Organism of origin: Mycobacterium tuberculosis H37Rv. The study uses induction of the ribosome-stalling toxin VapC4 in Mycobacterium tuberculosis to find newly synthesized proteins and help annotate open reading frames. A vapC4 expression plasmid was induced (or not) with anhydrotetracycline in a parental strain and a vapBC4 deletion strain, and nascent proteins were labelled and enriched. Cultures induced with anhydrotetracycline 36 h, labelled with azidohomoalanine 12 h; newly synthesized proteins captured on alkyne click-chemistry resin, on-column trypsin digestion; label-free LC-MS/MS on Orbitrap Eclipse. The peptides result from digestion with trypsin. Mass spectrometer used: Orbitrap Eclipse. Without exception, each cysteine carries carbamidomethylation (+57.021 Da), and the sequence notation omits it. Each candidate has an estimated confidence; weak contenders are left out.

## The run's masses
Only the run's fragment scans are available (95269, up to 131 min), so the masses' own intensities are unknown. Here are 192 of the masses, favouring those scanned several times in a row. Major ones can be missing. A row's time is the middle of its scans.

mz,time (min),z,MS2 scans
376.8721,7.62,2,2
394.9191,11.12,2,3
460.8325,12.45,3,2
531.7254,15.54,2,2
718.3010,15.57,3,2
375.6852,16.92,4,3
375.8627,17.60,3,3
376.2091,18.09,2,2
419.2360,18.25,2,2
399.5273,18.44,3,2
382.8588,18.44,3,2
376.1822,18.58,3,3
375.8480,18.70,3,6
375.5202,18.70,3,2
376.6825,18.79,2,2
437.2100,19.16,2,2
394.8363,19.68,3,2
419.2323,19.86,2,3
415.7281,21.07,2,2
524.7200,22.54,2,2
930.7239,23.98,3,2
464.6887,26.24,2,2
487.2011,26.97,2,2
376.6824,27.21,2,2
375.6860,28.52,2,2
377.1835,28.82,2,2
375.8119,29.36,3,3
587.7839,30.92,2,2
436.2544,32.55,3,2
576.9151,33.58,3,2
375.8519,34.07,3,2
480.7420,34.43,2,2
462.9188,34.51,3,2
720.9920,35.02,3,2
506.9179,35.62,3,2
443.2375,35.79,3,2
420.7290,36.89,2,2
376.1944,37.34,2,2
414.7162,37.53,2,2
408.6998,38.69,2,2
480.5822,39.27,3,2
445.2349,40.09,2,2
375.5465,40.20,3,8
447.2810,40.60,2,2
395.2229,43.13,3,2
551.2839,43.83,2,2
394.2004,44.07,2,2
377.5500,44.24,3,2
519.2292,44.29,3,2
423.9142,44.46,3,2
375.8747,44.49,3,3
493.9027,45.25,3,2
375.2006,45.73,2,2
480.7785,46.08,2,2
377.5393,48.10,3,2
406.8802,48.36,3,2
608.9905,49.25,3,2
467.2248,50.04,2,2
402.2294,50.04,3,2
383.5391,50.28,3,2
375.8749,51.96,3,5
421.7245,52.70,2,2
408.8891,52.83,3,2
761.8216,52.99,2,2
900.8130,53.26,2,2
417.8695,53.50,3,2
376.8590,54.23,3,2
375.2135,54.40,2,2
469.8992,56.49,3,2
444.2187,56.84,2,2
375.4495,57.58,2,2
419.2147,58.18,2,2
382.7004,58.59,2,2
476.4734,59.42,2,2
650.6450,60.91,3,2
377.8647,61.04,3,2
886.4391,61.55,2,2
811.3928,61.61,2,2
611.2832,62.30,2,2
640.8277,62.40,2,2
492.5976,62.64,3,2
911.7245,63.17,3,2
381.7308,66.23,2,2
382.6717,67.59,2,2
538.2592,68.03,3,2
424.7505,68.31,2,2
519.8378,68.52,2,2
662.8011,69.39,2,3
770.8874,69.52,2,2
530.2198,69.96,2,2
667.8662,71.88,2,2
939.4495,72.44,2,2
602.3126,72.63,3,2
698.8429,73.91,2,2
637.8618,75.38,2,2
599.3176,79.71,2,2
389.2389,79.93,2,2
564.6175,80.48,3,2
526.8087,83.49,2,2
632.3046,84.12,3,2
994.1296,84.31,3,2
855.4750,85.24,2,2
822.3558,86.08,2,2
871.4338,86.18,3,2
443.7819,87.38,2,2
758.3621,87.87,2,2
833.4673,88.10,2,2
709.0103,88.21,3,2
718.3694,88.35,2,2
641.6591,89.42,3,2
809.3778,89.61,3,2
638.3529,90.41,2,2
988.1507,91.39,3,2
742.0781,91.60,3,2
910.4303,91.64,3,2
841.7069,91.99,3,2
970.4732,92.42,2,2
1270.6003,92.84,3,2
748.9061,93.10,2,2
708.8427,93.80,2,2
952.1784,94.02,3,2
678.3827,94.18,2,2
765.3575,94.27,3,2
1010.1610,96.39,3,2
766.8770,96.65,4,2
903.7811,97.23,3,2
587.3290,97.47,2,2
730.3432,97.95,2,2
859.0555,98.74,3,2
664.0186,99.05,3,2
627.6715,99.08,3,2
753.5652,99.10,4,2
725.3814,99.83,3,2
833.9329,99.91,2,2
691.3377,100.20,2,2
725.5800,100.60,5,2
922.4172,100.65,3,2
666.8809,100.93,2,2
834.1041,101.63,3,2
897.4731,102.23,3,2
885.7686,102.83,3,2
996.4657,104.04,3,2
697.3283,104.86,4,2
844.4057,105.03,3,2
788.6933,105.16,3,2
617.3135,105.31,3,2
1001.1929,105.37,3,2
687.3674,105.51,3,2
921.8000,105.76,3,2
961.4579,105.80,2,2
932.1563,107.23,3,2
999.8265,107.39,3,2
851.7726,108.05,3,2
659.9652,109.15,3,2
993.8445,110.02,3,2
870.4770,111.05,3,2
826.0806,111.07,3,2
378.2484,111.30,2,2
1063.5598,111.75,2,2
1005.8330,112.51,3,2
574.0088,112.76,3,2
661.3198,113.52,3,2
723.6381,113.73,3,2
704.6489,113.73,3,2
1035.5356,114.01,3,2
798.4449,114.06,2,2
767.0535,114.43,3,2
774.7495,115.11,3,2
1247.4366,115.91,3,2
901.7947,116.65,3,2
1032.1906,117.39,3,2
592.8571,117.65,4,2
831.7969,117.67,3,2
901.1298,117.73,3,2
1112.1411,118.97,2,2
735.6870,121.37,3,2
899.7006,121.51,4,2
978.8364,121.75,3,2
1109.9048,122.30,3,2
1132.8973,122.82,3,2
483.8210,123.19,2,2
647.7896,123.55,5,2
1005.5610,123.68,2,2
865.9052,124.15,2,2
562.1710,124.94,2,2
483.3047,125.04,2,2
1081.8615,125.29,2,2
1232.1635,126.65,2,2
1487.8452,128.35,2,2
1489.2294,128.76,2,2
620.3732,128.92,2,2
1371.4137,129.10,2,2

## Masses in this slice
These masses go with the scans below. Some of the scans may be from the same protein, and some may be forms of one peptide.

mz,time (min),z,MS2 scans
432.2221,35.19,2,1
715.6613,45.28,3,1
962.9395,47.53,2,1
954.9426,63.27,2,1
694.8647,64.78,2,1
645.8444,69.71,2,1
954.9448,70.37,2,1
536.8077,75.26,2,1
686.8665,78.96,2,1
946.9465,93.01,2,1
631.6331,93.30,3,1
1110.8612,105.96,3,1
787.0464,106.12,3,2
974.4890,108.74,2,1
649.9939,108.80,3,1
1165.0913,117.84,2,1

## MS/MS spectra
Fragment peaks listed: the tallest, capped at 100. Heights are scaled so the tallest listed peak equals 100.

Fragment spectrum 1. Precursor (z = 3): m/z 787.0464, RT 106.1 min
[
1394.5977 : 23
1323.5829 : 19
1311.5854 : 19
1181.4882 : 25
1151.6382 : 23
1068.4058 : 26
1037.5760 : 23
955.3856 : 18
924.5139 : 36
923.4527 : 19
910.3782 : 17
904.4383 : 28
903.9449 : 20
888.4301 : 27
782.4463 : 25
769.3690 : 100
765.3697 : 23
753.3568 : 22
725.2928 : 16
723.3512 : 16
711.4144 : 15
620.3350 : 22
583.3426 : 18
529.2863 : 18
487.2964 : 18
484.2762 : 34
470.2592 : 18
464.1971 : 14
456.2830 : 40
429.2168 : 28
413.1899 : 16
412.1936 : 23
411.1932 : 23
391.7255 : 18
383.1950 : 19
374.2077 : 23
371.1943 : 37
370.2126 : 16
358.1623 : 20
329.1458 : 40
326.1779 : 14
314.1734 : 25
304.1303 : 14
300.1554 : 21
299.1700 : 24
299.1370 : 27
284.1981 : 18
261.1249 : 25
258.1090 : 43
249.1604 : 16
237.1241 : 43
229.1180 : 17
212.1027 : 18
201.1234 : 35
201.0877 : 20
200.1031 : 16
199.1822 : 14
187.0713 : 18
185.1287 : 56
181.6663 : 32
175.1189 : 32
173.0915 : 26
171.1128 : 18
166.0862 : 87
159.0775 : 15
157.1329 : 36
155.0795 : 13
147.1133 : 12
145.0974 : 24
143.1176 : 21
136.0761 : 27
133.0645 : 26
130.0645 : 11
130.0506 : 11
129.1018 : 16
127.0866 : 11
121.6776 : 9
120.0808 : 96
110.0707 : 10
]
Proposed sequence: LAEGLVQAAALMEGHEADSQTAF
Confidence in the match: very strong
Lower-ranked matches: nothing close
From: ESAT-6-like protein EsxD (esxD, O05453)
Labelled peaks:
120.0808,imm. F
166.0862,y1
185.1287,b2
237.1241,y2
258.1090,internal-AEG
456.2830,a5
371.1943,b4
157.1329,a2
924.5139,b10
484.2762,b5
782.4463,b8
314.1734,b3
299.1700,internal-VQA
300.1554,internal-EGL
903.9449,b18²⁺
583.3426,b6
370.2126,internal-VQAA
711.4144,b7
110.0707,imm. H

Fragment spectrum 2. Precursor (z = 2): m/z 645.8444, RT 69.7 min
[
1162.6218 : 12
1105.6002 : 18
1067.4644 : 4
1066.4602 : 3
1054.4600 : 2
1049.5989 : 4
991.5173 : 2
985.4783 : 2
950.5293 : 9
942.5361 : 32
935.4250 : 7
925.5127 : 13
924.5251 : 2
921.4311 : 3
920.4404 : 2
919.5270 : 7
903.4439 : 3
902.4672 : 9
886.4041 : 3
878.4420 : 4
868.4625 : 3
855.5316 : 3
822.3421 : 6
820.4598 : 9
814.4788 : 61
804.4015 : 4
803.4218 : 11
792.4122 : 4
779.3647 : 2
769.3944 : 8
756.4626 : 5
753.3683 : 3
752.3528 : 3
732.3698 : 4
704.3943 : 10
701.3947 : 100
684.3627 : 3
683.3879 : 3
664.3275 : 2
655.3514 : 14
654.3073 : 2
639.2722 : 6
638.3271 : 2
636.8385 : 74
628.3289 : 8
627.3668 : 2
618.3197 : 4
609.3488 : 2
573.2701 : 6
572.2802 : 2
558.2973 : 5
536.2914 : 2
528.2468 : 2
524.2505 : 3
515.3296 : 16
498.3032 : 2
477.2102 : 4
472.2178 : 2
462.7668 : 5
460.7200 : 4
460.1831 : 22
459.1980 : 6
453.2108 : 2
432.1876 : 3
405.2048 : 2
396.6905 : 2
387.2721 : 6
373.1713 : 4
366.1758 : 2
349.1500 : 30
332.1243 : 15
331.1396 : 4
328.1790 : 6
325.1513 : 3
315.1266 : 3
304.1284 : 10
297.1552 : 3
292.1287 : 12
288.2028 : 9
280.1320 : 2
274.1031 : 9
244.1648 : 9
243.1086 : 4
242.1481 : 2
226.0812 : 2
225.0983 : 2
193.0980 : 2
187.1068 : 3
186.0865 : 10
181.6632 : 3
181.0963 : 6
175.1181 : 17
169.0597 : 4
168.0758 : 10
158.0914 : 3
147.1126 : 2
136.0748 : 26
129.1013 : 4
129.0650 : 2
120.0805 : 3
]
Proposed sequence: QGYQLGEQVLR
Confidence in the match: very strong
Lower-ranked matches: nothing close
From: Protein GrpE (grpE, P9WMT5)
Labelled peaks:
701.3947,y6
636.8385,parent-H2O²⁺
814.4788,y7
942.5361,y8
349.1500,b3
136.0748,imm. Y
460.1831,b4-NH3
1105.6002,y9
175.1181,y1
515.3296,y4
332.1243,b3-NH3
925.5127,y8-NH3
1162.6218,y10
292.1287,internal-YQ
186.0865,b2
168.0758,b2-H2O
288.2028,y2
387.2721,y3
573.2701,b5-NH3
459.1980,b4-H2O
462.7668,y8-H2O²⁺
169.0597,b2-NH3
477.2102,b4
331.1396,b3-H2O
886.4041,b8-H2O
684.3627,y6-NH3
683.3879,y6-H2O
158.0914,a2
242.1481,internal-QL
924.5251,y8-H2O
572.2802,b5-H2O
985.4783,b9-H2O
498.3032,y4-NH3
Probable co-eluting peptide: YHEYGTAIMVNPPGTQR [z=3] - y5 558.2973, y6 655.3514, y7 769.3944, b7 822.3421, y8 868.4625, b8 935.4250, b9 1066.4602

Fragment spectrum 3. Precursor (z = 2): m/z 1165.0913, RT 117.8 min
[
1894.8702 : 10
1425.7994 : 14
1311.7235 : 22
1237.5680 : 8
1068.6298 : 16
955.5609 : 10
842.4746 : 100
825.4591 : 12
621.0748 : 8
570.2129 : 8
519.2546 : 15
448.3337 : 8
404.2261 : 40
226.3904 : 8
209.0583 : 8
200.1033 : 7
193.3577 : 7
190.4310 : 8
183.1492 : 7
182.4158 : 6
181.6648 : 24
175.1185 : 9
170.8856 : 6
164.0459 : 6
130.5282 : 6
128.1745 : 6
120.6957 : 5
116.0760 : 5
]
Proposed sequence: ASGEDAGAM(ox)VLNELIPLLDTQR
Confidence in the match: strong
Lower-ranked matches: nothing close
From: Acyl-CoA:diacylglycerol acyltransferase (Rv0774c, I6Y8R4)
Labelled peaks:
842.4746,y7
404.2261,y3
1311.7235,y11
1068.6298,y9
519.2546,y4
825.4591,y7-NH3
955.5609,y8
175.1185,y1
570.2129,b7-H2O
200.1033,internal-AGA

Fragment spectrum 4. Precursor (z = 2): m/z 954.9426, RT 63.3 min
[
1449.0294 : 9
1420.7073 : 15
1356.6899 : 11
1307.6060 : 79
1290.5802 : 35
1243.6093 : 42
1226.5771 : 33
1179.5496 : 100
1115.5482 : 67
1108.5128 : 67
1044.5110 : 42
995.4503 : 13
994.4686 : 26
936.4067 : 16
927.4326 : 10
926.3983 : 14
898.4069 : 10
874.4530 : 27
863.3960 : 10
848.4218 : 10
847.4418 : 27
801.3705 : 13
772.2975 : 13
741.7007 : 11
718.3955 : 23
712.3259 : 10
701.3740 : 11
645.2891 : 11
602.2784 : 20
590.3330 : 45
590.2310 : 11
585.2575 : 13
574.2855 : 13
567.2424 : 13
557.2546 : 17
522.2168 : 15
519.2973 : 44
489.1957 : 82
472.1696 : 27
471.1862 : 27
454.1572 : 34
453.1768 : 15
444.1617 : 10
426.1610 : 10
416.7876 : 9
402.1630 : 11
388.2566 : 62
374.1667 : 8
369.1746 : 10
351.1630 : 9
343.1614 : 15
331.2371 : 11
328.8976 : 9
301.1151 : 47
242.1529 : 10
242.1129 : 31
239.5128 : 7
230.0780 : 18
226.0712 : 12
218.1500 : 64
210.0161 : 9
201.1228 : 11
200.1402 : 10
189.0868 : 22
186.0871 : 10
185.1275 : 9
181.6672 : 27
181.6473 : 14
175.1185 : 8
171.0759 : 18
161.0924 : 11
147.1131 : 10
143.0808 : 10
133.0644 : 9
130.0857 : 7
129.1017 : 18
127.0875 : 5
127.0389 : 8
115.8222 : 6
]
Proposed sequence: STANDIQANM(ox)EQAMGIAK
Confidence in the match: very strong
Lower-ranked matches: nothing close
From: ESAT-6-like protein EsxD (esxD, O05453)
Labelled peaks:
1179.5496,y11
489.1957,b5
1307.6060,y12
1108.5128,y10
1115.5482,y11-CH4SO
218.1500,y2
388.2566,y4
301.1151,internal-AND
590.3330,y6
519.2973,y5
1243.6093,y12-CH4SO
1044.5110,y10-CH4SO
1290.5802,y12-NH3
242.1129,b3-H2O
471.1862,b5-H2O
472.1696,b5-NH3
847.4418,y8
994.4686,y9
718.3955,y7
189.0868,b2
602.2784,b6
129.1017,y1-H2O
230.0780,internal-ND
171.0759,b2-H2O
343.1614,internal-NDI
1420.7073,y13
585.2575,b6-NH3
574.2855,a6
801.3705,b8
402.1630,internal-TAND
201.1228,y2-NH3
701.3740,y7-NH3
1356.6899,y13-CH4SO
331.2371,y3
161.0924,a2
147.1131,y1
200.1402,y2-H2O
186.0871,internal-AN
712.3259,b7-H2O
185.1275,internal-IA
374.1667,b4
130.0857,y1-NH3

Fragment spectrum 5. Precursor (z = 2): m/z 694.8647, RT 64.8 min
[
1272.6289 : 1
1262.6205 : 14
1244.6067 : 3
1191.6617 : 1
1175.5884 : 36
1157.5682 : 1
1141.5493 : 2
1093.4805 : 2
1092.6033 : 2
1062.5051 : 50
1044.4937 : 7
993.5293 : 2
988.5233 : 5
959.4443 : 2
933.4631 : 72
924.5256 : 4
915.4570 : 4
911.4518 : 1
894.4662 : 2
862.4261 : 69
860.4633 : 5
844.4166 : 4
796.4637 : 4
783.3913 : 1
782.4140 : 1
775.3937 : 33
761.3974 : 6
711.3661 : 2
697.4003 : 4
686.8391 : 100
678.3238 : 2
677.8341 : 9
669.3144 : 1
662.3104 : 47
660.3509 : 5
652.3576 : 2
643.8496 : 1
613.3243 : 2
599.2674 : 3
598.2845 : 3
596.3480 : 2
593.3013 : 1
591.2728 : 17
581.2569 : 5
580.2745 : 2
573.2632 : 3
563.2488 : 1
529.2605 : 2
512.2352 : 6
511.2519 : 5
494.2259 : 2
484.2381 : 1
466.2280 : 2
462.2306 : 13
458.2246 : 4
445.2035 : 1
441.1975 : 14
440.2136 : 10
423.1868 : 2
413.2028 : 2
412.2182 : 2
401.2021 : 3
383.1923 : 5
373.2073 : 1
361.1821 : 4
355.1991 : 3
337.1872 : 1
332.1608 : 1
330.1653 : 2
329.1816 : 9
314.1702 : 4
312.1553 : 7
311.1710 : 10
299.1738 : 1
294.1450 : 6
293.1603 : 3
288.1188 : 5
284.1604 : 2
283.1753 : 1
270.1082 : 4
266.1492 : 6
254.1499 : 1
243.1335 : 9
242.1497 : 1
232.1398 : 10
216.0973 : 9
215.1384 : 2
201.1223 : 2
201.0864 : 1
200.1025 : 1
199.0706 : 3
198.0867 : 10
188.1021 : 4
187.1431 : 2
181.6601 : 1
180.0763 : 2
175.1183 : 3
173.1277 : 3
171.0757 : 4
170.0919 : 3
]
Proposed sequence: ADTIQVTPQM(ox)LR
Confidence in the match: strong
Lower-ranked matches: nothing close
From: ESAT-6-like protein EsxD (esxD, O05453)
Labelled peaks:
761.3974,y6
512.2352,b5-NH3
511.2519,b5-H2O
288.1188,b3
988.5233,y8
860.4633,y7
660.3509,y5
383.1923,b4-H2O
270.1082,b3-H2O
924.5256,y8-CH4SO
697.4003,y6-CH4SO
796.4637,y7-CH4SO
401.2021,b4
175.1183,y1
596.3480,y5-CH4SO
529.2605,b5
711.3661,b7-H2O
373.2073,a4
Probable co-eluting peptide: QSLEASLAETEGR [z=2] - b2 216.0973, y2 232.1398, b3 329.1816, y3 361.1821, b4 458.2246, y4 462.2306, y5 591.2728, y6 662.3104, y7 775.3937, y8 862.4261, y9 933.4631, y10 1062.5051, y11 1175.5884, y12 1262.6205

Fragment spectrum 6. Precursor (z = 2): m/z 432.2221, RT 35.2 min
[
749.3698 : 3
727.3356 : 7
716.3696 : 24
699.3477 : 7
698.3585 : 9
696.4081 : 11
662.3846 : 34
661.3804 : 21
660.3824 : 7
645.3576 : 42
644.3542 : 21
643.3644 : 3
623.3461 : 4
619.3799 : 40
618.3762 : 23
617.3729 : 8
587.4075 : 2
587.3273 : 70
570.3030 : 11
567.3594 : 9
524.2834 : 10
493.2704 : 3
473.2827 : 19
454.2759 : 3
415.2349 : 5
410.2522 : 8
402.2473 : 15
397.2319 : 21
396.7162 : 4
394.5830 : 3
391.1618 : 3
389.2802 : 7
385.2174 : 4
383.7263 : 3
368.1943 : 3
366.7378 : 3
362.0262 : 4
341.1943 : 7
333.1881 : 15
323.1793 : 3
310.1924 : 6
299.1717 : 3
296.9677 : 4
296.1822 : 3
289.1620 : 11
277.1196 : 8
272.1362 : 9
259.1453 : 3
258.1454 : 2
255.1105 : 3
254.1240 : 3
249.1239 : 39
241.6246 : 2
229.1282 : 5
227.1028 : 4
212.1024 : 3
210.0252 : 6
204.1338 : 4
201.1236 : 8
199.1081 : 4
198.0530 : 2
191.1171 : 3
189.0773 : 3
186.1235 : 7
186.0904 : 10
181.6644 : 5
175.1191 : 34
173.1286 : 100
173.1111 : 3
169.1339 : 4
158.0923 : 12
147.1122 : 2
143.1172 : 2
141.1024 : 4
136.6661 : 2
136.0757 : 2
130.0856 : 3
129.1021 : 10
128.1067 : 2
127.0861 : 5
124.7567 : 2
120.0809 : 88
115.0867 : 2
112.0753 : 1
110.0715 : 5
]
Proposed sequence: FENAINR
Confidence in the match: very strong
Lower-ranked matches: nothing close
From: CRISPR system Cms endoribonuclease Csm3 (csm3, P9WJF9)
Labelled peaks:
120.0809,imm. F
587.3273,y5
249.1239,a2
175.1191,y1
716.3696,y6
473.2827,y4
402.2473,y3
158.0923,y1-NH3
570.3030,y5-NH3
289.1620,y2
272.1362,y2-NH3
698.3585,y6-H2O
277.1196,b2
699.3477,y6-NH3
385.2174,y3-NH3
299.1717,internal-NAI
391.1618,b3

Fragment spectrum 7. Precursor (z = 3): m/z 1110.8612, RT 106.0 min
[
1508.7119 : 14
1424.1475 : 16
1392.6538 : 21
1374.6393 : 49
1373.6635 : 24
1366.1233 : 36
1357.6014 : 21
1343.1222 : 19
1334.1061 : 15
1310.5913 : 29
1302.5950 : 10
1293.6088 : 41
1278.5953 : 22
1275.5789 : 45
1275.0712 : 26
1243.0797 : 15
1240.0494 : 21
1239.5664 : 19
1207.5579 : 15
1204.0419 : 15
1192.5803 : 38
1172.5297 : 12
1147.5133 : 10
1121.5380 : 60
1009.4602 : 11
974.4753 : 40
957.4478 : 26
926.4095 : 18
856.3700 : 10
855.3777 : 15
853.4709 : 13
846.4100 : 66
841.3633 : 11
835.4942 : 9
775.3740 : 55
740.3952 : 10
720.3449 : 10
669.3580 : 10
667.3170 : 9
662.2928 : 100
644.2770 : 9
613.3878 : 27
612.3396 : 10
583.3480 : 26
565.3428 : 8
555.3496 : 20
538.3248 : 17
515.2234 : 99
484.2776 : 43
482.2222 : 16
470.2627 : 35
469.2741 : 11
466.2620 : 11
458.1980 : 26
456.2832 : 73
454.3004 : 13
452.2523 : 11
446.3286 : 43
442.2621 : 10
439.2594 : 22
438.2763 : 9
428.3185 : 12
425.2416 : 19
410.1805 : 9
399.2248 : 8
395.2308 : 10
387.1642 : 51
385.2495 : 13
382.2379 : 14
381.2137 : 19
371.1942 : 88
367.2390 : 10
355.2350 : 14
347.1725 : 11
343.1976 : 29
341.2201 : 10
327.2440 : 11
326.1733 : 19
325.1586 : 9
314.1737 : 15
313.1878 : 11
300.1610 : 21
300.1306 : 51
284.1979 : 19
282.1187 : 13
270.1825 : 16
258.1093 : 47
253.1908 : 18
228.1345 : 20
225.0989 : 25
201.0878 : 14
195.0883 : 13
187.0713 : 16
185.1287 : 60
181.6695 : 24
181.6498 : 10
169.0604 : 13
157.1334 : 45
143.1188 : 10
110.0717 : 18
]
Compared with scan 1, this peptide measures about 971.44 Da heavier. The peaks in common include scan 1's b2, b3, b4, b5 and b6.
Proposed sequence: LAEGLVQAAALM(ox)EGHEADSQTAFQALFGASHGS
Confidence in the match: very strong
Lower-ranked matches: nothing close
From: ESAT-6-like protein EsxD (esxD, O05453)
Labelled peaks:
662.2928,y7
515.2234,y6
371.1942,b4
456.2832,a5
846.4100,y9
1121.5380,y11
185.1287,b2
775.3740,y8
300.1306,y3
387.1642,y4
1374.6393,y27²⁺
258.1093,y6²⁺
1275.5789,y25²⁺ M+1
157.1334,a2
484.2776,b5
1293.6088,y13
974.4753,y10
1192.5803,y12
1366.1233,y27-NH3²⁺
1310.5913,y26²⁺
343.1976,a4
458.1980,y5
957.4478,y10-NH3
583.3480,b6
1275.0712,y25²⁺
225.0989,internal-SH
1278.5953,b25²⁺
228.1345,internal-VQ
555.3496,a6
1239.5664,y24²⁺
110.0717,imm. H
187.0713,internal-EG
270.1825,internal-GLV
1424.1475,y28²⁺
1207.5579,y24-CH4SO²⁺
1204.0419,y23²⁺
314.1737,b3
1243.0797,b24²⁺
1508.7119,y15
201.0878,internal-AE
853.4709,b9
169.0604,internal-EG-H2O
195.0883,internal-GH
282.1187,y3-H2O
466.2620,b5-H2O
1009.4602,y20²⁺
313.1878,internal-QAL
347.1725,internal-AFQ
341.2201,internal-LVQ
1147.5133,y22²⁺
644.2770,y7-H2O
399.2248,internal-EGLV
565.3428,b6-H2O

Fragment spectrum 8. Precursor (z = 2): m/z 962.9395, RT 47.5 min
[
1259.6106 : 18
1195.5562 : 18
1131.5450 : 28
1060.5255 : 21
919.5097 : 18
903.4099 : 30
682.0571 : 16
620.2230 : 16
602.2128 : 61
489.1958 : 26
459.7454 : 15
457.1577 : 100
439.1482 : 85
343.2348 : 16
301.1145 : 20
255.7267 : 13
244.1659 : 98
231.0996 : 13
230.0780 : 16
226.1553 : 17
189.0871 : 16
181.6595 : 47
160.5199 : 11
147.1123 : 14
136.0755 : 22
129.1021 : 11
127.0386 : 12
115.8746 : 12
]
Relative to scan 4, this peptide measures about 15.99 Da heavier. Recurring here: scan 4's b2, b5 and y1. Shifted by that mass: that scan's y11 to 1195.5562.
Proposed sequence: STANDIQANM(ox)EQAM(ox)GIAK
Confidence in the match: weak
Lower-ranked matches: nothing close
From: ESAT-6-like protein EsxD (esxD, O05453), if the peptide is right
Labelled peaks:
1131.5450,y11-CH4SO
489.1958,b5
1259.6106,y12-CH4SO
1195.5562,y11
189.0871,b2
147.1123,y1
129.1021,y1-H2O

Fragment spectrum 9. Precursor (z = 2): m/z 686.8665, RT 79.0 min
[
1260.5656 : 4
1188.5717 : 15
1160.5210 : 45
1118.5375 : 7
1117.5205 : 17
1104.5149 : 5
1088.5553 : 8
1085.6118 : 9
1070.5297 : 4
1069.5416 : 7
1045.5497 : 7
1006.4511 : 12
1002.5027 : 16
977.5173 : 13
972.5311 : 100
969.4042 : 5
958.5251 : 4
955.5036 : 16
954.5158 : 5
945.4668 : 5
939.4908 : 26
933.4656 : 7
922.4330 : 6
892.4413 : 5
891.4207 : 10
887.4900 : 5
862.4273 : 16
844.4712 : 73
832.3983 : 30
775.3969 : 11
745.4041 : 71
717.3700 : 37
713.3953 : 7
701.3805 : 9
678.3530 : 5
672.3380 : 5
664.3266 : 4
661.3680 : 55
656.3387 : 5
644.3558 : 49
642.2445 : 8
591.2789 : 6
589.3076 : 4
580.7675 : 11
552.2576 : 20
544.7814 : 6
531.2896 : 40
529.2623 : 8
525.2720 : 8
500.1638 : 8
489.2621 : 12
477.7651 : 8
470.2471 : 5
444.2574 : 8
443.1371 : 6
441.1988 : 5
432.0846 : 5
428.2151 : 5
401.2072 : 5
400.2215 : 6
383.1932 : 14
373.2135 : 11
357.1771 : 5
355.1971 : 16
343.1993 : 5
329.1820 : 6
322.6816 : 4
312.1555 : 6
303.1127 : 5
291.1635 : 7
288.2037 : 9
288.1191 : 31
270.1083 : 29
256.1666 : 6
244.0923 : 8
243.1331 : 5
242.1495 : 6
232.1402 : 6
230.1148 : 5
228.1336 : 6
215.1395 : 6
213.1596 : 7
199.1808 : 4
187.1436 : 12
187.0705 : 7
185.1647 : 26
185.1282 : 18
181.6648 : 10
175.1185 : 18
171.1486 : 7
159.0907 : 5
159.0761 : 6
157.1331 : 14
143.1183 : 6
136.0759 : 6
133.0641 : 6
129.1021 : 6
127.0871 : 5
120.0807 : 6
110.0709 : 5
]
Against scan 5, the neutral mass is about 16.00 Da lighter. The peaks in common include scan 5's b3, b4, b5 and y1. Shifted by that mass: that scan's y5 to 644.3558, y6 to 745.4041, y7 to 844.4712, y8 to 972.5311.
Proposed sequence: ADTIQVTPQMLR
Confidence in the match: very strong
Lower-ranked matches: nothing close
From: ESAT-6-like protein EsxD (esxD, O05453)
Labelled peaks:
972.5311,y8
844.4712,y7
745.4041,y6
644.3558,y5
288.1191,b3
270.1083,b3-H2O
175.1185,y1
955.5036,y8-NH3
383.1932,b4-H2O
288.2037,y2
1085.6118,y9
529.2623,b5
477.7651,y8-H2O²⁺
187.0705,b2
329.1820,internal-QVT
159.0761,a2
954.5158,y8-H2O
401.2072,b4
470.2471,internal-PQML
343.1993,internal-TIQ
678.3530,parent-NH3²⁺
Probable co-eluting peptide: VIGPDDDPEFLR [z=2] - b2 213.1596, y5 661.3680, y7 891.4207, y8 1006.4511, y10 1160.5210

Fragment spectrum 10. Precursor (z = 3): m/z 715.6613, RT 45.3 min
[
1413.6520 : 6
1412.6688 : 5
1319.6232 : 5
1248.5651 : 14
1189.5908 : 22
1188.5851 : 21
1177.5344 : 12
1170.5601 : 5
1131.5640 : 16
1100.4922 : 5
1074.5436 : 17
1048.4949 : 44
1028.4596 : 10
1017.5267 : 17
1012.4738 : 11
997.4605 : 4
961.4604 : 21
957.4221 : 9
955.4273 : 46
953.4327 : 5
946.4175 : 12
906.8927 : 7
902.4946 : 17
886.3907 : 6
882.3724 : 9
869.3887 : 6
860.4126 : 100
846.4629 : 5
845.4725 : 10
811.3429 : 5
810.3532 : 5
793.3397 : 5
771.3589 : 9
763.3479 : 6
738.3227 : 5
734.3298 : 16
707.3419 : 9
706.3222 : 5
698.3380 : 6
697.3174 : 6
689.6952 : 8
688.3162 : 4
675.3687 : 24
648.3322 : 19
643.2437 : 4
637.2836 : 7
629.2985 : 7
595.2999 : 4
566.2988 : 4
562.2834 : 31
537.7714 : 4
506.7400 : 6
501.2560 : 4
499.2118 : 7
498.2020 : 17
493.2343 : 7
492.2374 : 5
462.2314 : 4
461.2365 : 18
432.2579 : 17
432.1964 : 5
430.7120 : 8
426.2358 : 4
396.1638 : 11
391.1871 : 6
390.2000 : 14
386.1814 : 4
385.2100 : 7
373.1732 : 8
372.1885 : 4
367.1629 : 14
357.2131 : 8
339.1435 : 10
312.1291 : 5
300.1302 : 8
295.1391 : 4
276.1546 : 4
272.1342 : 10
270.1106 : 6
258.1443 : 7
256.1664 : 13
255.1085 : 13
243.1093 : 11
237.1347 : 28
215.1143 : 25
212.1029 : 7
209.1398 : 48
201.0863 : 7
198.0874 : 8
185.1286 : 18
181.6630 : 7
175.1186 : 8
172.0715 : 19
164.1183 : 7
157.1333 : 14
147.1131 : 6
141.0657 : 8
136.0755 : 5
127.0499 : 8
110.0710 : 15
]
Proposed sequence: HVPPGDMPGGTAAADAAHTEDK
Confidence in the match: strong
Lower-ranked matches: nothing close
From: Protein GrpE (grpE, P9WMT5)
Labelled peaks:
209.1398,a2
237.1347,b2
734.3298,b7
110.0710,imm. H
946.4175,y20-NH3²⁺
1028.4596,y10
957.4221,y9
771.3589,y7
373.1732,y3-H2O
629.2985,y5
886.3907,y8
391.1871,y3
147.1131,y1
763.3479,y16-NH3²⁺
697.3174,y15-H2O²⁺
706.3222,y15²⁺
492.2374,y4
386.1814,y7²⁺

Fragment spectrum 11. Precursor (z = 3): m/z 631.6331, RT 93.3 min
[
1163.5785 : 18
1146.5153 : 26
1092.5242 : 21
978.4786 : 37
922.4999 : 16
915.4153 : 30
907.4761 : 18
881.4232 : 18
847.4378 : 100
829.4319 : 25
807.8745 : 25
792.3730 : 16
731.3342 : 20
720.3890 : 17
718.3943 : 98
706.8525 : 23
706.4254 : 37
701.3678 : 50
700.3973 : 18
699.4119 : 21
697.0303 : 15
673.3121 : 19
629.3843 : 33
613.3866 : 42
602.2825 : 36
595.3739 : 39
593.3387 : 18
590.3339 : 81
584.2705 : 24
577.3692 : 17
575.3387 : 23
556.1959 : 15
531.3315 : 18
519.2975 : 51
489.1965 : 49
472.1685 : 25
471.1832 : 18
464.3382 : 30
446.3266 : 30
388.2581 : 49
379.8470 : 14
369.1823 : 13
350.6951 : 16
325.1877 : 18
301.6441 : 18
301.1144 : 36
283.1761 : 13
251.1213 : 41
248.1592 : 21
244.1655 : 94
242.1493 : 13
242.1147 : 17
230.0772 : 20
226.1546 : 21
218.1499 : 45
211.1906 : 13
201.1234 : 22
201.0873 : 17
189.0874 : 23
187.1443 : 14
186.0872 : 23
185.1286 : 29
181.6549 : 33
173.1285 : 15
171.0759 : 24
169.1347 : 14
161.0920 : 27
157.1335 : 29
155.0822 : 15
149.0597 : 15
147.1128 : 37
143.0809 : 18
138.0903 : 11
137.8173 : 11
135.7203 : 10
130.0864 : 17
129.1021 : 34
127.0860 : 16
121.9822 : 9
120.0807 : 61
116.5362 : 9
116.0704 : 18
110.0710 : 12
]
Compared with scan 4, the neutral mass is about 15.99 Da lighter. Recurring here: that scan's b6, y1, y2, y4, y5, y6, y7 and y8. Moved by the same mass: scan 4's y9 to 978.4786, y10 to 1092.5242.
Proposed sequence: STANDIQANMEQAMGIAK
Confidence in the match: very strong
Lower-ranked matches: nothing close
From: ESAT-6-like protein EsxD (esxD, O05453)
Labelled peaks:
847.4378,y8
718.3943,y7
590.3339,y6
519.2975,y5
701.3678,y7-NH3
388.2581,y4
489.1965,b5
218.1499,y2
978.4786,y9
147.1128,y1
301.1144,internal-AND
602.2825,b6
129.1021,y1-H2O
915.4153,b9
157.1335,internal-IA-CO
185.1286,internal-IA
161.0920,a2
472.1685,b5-NH3
829.4319,y8-H2O
171.0759,b2-H2O
584.2705,b6-H2O
186.0872,internal-AN
189.0874,b2
201.1234,y2-NH3
1092.5242,y10
230.0772,internal-ND
471.1832,b5-H2O
130.0864,y1-NH3
242.1147,b3-H2O
242.1493,internal-IQ

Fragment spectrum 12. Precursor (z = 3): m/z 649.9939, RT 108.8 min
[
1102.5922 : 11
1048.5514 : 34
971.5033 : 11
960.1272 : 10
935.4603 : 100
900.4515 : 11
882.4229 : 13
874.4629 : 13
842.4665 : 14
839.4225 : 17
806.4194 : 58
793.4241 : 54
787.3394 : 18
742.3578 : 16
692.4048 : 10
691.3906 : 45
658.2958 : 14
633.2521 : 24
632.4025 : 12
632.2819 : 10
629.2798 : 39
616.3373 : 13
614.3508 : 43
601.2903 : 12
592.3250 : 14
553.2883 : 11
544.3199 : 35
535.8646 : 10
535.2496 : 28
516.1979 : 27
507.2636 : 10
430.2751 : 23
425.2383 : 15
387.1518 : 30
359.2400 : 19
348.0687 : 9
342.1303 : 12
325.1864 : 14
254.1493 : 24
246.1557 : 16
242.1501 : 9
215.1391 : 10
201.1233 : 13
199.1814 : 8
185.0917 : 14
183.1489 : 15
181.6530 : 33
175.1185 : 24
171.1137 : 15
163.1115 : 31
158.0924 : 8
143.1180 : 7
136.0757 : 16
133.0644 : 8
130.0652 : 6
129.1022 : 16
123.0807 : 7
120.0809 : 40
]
Proposed sequence: ASLPSSDEIIEDFNAIAR
Confidence in the match: very strong
Lower-ranked matches: nothing close
From: CRISPR system Cms endoribonuclease Csm3 (csm3, P9WJF9)
Labelled peaks:
935.4603,y8
806.4194,y7
691.3906,y6
120.0809,imm. F
629.2798,internal-PSSDEI
544.3199,y5
1048.5514,y9
387.1518,internal-PSSD
175.1185,y1
254.1493,b3-H2O
430.2751,y4
359.2400,y3
787.3394,b8
246.1557,y2
658.2958,b7
882.4229,b9-H2O
158.0924,y1-NH3

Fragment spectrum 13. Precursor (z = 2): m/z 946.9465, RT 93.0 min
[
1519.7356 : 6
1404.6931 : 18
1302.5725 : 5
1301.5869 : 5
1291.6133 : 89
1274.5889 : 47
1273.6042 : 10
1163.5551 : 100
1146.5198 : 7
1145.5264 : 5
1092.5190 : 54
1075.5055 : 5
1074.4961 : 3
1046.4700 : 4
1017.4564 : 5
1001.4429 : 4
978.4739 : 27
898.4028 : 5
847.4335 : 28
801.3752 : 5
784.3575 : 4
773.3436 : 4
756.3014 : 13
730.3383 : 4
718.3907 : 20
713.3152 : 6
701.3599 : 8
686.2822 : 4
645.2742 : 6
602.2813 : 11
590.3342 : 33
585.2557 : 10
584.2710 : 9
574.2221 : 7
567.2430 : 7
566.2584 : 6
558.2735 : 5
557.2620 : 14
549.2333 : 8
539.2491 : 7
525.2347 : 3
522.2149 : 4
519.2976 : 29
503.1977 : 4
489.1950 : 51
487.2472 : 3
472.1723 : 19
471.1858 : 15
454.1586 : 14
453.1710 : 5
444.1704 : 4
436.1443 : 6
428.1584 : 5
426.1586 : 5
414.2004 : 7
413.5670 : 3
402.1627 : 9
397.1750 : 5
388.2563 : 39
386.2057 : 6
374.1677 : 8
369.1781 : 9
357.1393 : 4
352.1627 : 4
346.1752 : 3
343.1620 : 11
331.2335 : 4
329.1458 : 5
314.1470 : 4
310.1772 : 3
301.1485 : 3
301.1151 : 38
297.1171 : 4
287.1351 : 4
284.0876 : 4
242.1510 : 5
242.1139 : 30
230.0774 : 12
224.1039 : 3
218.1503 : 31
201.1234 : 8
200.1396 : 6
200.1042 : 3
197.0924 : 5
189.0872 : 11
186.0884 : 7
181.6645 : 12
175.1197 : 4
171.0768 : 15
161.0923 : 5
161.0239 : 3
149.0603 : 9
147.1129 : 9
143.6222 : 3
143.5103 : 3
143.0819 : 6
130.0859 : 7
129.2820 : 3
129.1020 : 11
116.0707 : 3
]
Same neutral mass as scan 11, in a different charge state and at about the same time. Shared peaks include scan 11's y2, y4, y5, y6, y7, y8, y9 and y10.
Proposed sequence: STANDIQANMEQAMGIAK
Confidence in the match: very strong
Lower-ranked matches: nothing close
From: ESAT-6-like protein EsxD (esxD, O05453)
Labelled peaks:
1163.5551,y11
1291.6133,y12
1092.5190,y10
489.1950,b5
1274.5889,y12-NH3
388.2563,y4
301.1151,internal-AND
590.3342,y6
218.1503,y2
242.1139,b3-H2O
519.2976,y5
847.4335,y8
978.4739,y9
718.3907,y7
472.1723,b5-NH3
1404.6931,y13
471.1858,b5-H2O
171.0768,b2-H2O
230.0774,internal-ND
189.0872,b2
343.1620,internal-NDI
602.2813,b6
129.1020,y1-H2O
1273.6042,y12-H2O
585.2557,b6-NH3
147.1129,y1
402.1627,internal-TAND
584.2710,b6-H2O
701.3599,y7-NH3
201.1234,y2-NH3
374.1677,b4
130.0859,y1-NH3
414.2004,internal-ANDI
1146.5198,y11-NH3
186.0884,internal-AN
200.1396,y2-H2O
713.3152,b7-NH3
1519.7356,y14
161.0923,a2
801.3752,b8
329.1458,internal-EQA
242.1510,internal-IQ
287.1351,internal-TAN
331.2335,y3
357.1393,b4-NH3
730.3383,b7
314.1470,internal-QAN
200.1042,internal-QA
346.1752,a4

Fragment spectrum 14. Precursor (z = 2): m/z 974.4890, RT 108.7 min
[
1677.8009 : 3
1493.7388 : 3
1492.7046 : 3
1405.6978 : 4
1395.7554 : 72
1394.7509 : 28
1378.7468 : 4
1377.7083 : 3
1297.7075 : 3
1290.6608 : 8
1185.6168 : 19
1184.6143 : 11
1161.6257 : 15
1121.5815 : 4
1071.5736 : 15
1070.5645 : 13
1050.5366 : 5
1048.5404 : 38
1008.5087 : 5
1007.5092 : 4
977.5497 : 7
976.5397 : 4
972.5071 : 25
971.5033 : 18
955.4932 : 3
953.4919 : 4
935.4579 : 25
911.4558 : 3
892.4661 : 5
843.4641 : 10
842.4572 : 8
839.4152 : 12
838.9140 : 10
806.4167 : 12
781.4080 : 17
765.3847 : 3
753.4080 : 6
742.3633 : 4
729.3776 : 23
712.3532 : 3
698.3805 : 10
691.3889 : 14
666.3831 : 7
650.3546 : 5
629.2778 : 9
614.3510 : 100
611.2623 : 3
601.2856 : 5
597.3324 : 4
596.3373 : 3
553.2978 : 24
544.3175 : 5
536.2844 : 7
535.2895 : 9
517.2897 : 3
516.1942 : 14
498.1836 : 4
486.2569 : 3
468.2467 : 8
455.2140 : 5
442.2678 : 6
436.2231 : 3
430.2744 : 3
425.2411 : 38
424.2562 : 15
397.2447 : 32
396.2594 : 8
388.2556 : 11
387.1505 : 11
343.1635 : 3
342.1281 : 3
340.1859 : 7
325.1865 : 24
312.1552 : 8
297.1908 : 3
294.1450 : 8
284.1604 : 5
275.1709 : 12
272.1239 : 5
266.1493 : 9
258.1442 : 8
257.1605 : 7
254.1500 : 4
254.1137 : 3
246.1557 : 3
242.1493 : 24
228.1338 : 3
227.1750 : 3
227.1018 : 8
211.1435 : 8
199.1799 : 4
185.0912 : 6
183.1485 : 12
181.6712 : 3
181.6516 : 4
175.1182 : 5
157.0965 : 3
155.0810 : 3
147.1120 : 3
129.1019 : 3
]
Same neutral mass as scan 12, in a different charge state and at about the same time. Shared peaks include that scan's y1, y2, y4, y5, y6, y7, y8 and y9.
Proposed sequence: ASLPSSDEIIEDFNAIAR
Confidence in the match: strong
Lower-ranked matches: nothing close
From: CRISPR system Cms endoribonuclease Csm3 (csm3, P9WJF9)
Labelled peaks:
1048.5404,y9
935.4579,y8
1161.6257,y10
691.3889,y6
806.4167,y7
839.4152,y15²⁺ M+1
838.9140,y15²⁺
1290.6608,y11
175.1182,y1
544.3175,y5
254.1500,b3-H2O
1405.6978,y12
246.1557,y2
1492.7046,y13
430.2744,y4

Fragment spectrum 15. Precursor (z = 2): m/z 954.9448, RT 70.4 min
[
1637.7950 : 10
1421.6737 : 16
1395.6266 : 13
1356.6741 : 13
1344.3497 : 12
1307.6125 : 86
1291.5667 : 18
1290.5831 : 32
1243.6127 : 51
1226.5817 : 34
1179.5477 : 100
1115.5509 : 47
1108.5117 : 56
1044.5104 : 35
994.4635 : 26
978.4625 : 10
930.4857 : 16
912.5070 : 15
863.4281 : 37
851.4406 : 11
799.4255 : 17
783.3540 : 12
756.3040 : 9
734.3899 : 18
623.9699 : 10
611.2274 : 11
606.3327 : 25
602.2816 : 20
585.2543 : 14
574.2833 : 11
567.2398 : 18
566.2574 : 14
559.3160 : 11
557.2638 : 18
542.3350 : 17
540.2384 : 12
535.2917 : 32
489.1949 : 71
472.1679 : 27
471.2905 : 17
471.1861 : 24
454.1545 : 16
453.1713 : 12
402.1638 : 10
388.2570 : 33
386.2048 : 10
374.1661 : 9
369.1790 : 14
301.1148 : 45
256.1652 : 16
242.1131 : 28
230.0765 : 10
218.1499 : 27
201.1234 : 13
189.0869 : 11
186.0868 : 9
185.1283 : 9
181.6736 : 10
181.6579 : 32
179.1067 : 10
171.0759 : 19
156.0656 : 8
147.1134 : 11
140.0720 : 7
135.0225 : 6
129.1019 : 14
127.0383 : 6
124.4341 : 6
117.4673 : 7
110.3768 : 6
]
The same precursor as scan 4, but 7 min later. A modification may sit on another residue here, which would move the fragments between the two sites. Recurring here: that scan's b6, y1, y2, y4, y9, y10, y11 and y12.
Proposed sequence: STANDIQANMEQAM(ox)GIAK
Confidence in the match: very strong
Lower-ranked matches: nothing close
From: ESAT-6-like protein EsxD (esxD, O05453)
Labelled peaks:
1179.5477,y11
1307.6125,y12
489.1949,b5
1108.5117,y10
1243.6127,y12-CH4SO
1115.5509,y11-CH4SO
301.1148,internal-AND
863.4281,y8
1044.5104,y10-CH4SO
388.2570,y4
1290.5831,y12-NH3
535.2917,y5
242.1131,b3-H2O
218.1499,y2
472.1679,b5-NH3
994.4635,y9
606.3327,y6
471.1861,b5-H2O
602.2816,b6
171.0759,b2-H2O
734.3899,y7
471.2905,y5-CH4SO
585.2543,b6-NH3
129.1019,y1-H2O
201.1234,y2-NH3
783.3540,b8-H2O
189.0869,b2
147.1134,y1
574.2833,a6
402.1638,internal-TAND
230.0765,internal-ND
186.0868,internal-AN
185.1283,internal-IA
374.1661,b4

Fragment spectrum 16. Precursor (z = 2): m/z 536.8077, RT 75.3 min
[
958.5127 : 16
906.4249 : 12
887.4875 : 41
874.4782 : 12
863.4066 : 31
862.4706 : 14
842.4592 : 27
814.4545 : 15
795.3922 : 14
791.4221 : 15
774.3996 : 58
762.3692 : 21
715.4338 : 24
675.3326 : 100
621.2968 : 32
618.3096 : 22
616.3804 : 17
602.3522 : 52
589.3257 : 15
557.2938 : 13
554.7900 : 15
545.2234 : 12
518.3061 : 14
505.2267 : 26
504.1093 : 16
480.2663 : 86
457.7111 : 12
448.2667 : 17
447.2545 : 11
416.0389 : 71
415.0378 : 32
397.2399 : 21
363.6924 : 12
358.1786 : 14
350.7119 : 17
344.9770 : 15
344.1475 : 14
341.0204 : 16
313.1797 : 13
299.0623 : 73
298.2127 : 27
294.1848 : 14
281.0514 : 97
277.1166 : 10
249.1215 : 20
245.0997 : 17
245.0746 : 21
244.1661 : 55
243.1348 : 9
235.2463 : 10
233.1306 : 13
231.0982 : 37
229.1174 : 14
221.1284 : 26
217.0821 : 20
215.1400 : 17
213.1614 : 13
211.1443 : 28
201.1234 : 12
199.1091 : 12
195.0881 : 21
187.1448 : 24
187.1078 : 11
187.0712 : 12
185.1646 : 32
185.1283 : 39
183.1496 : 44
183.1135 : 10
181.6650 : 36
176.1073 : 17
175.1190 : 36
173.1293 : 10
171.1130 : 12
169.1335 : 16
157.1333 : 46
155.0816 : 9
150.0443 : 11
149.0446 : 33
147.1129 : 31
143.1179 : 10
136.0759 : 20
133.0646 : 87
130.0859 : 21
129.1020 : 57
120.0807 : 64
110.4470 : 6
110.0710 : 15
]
Proposed sequence: LPM(ox)IPGTSLK
Confidence in the match: strong
Lower-ranked matches: LALVGLGGDEK selected as M+1 [very weak]
More than one peptide fits the precursor and some of the fragments.
From: CRISPR system Cms endoribonuclease Csm3 (csm3, P9WJF9)
Labelled peaks for the first candidate:
480.2663,y9²⁺
129.1020,y1-H2O
602.3522,y6
183.1496,a2
147.1129,y1
211.1443,b2
715.4338,y7
130.0859,y1-NH3
448.2667,y9-CH4SO²⁺
862.4706,y8
358.1786,b3

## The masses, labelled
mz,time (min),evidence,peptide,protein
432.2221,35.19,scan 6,FENAINR,csm3
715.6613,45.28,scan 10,HVPPGDMPGGTAAADAAHTEDK,grpE
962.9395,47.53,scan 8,STANDIQANM(ox)EQAM(ox)GIAK (uncertain),"esxD, if the peptide is right"
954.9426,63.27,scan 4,STANDIQANM(ox)EQAMGIAK,esxD
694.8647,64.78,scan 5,ADTIQVTPQM(ox)LR,esxD
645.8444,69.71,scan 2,QGYQLGEQVLR,grpE
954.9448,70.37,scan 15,STANDIQANMEQAM(ox)GIAK,esxD
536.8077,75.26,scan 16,LPM(ox)IPGTSLK,csm3
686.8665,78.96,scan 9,ADTIQVTPQMLR,esxD
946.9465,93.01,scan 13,STANDIQANMEQAMGIAK,esxD
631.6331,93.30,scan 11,STANDIQANMEQAMGIAK,esxD
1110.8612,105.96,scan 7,LAEGLVQAAALM(ox)EGHEADSQTAFQALFGASHGS,esxD
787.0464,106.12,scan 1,LAEGLVQAAALMEGHEADSQTAF,esxD
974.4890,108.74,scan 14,ASLPSSDEIIEDFNAIAR,csm3
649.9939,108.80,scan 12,ASLPSSDEIIEDFNAIAR,csm3
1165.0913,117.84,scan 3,ASGEDAGAM(ox)VLNELIPLLDTQR,Acyl-CoA:diacylglycerol acyltransferase (I6Y8R4)

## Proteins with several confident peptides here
- Scans 1, 4, 5, 7, 9, 11, 13 and 15: 4 peptides of ESAT-6-like protein EsxD (esxD, O05453). These scans cover residues 2-31 and 75-107 of its 107 residues. Scan 8 may belong here too.
- Scans 2 and 10: 2 peptides of Protein GrpE (grpE, P9WMT5). These scans cover residues 33-54 and 170-180 of its 235 residues.
- Scans 6, 12, 14 and 16: 3 peptides of CRISPR system Cms endoribonuclease Csm3 (csm3, P9WJF9). These scans cover residues 46-55, 125-131 and 169-186 of its 236 residues.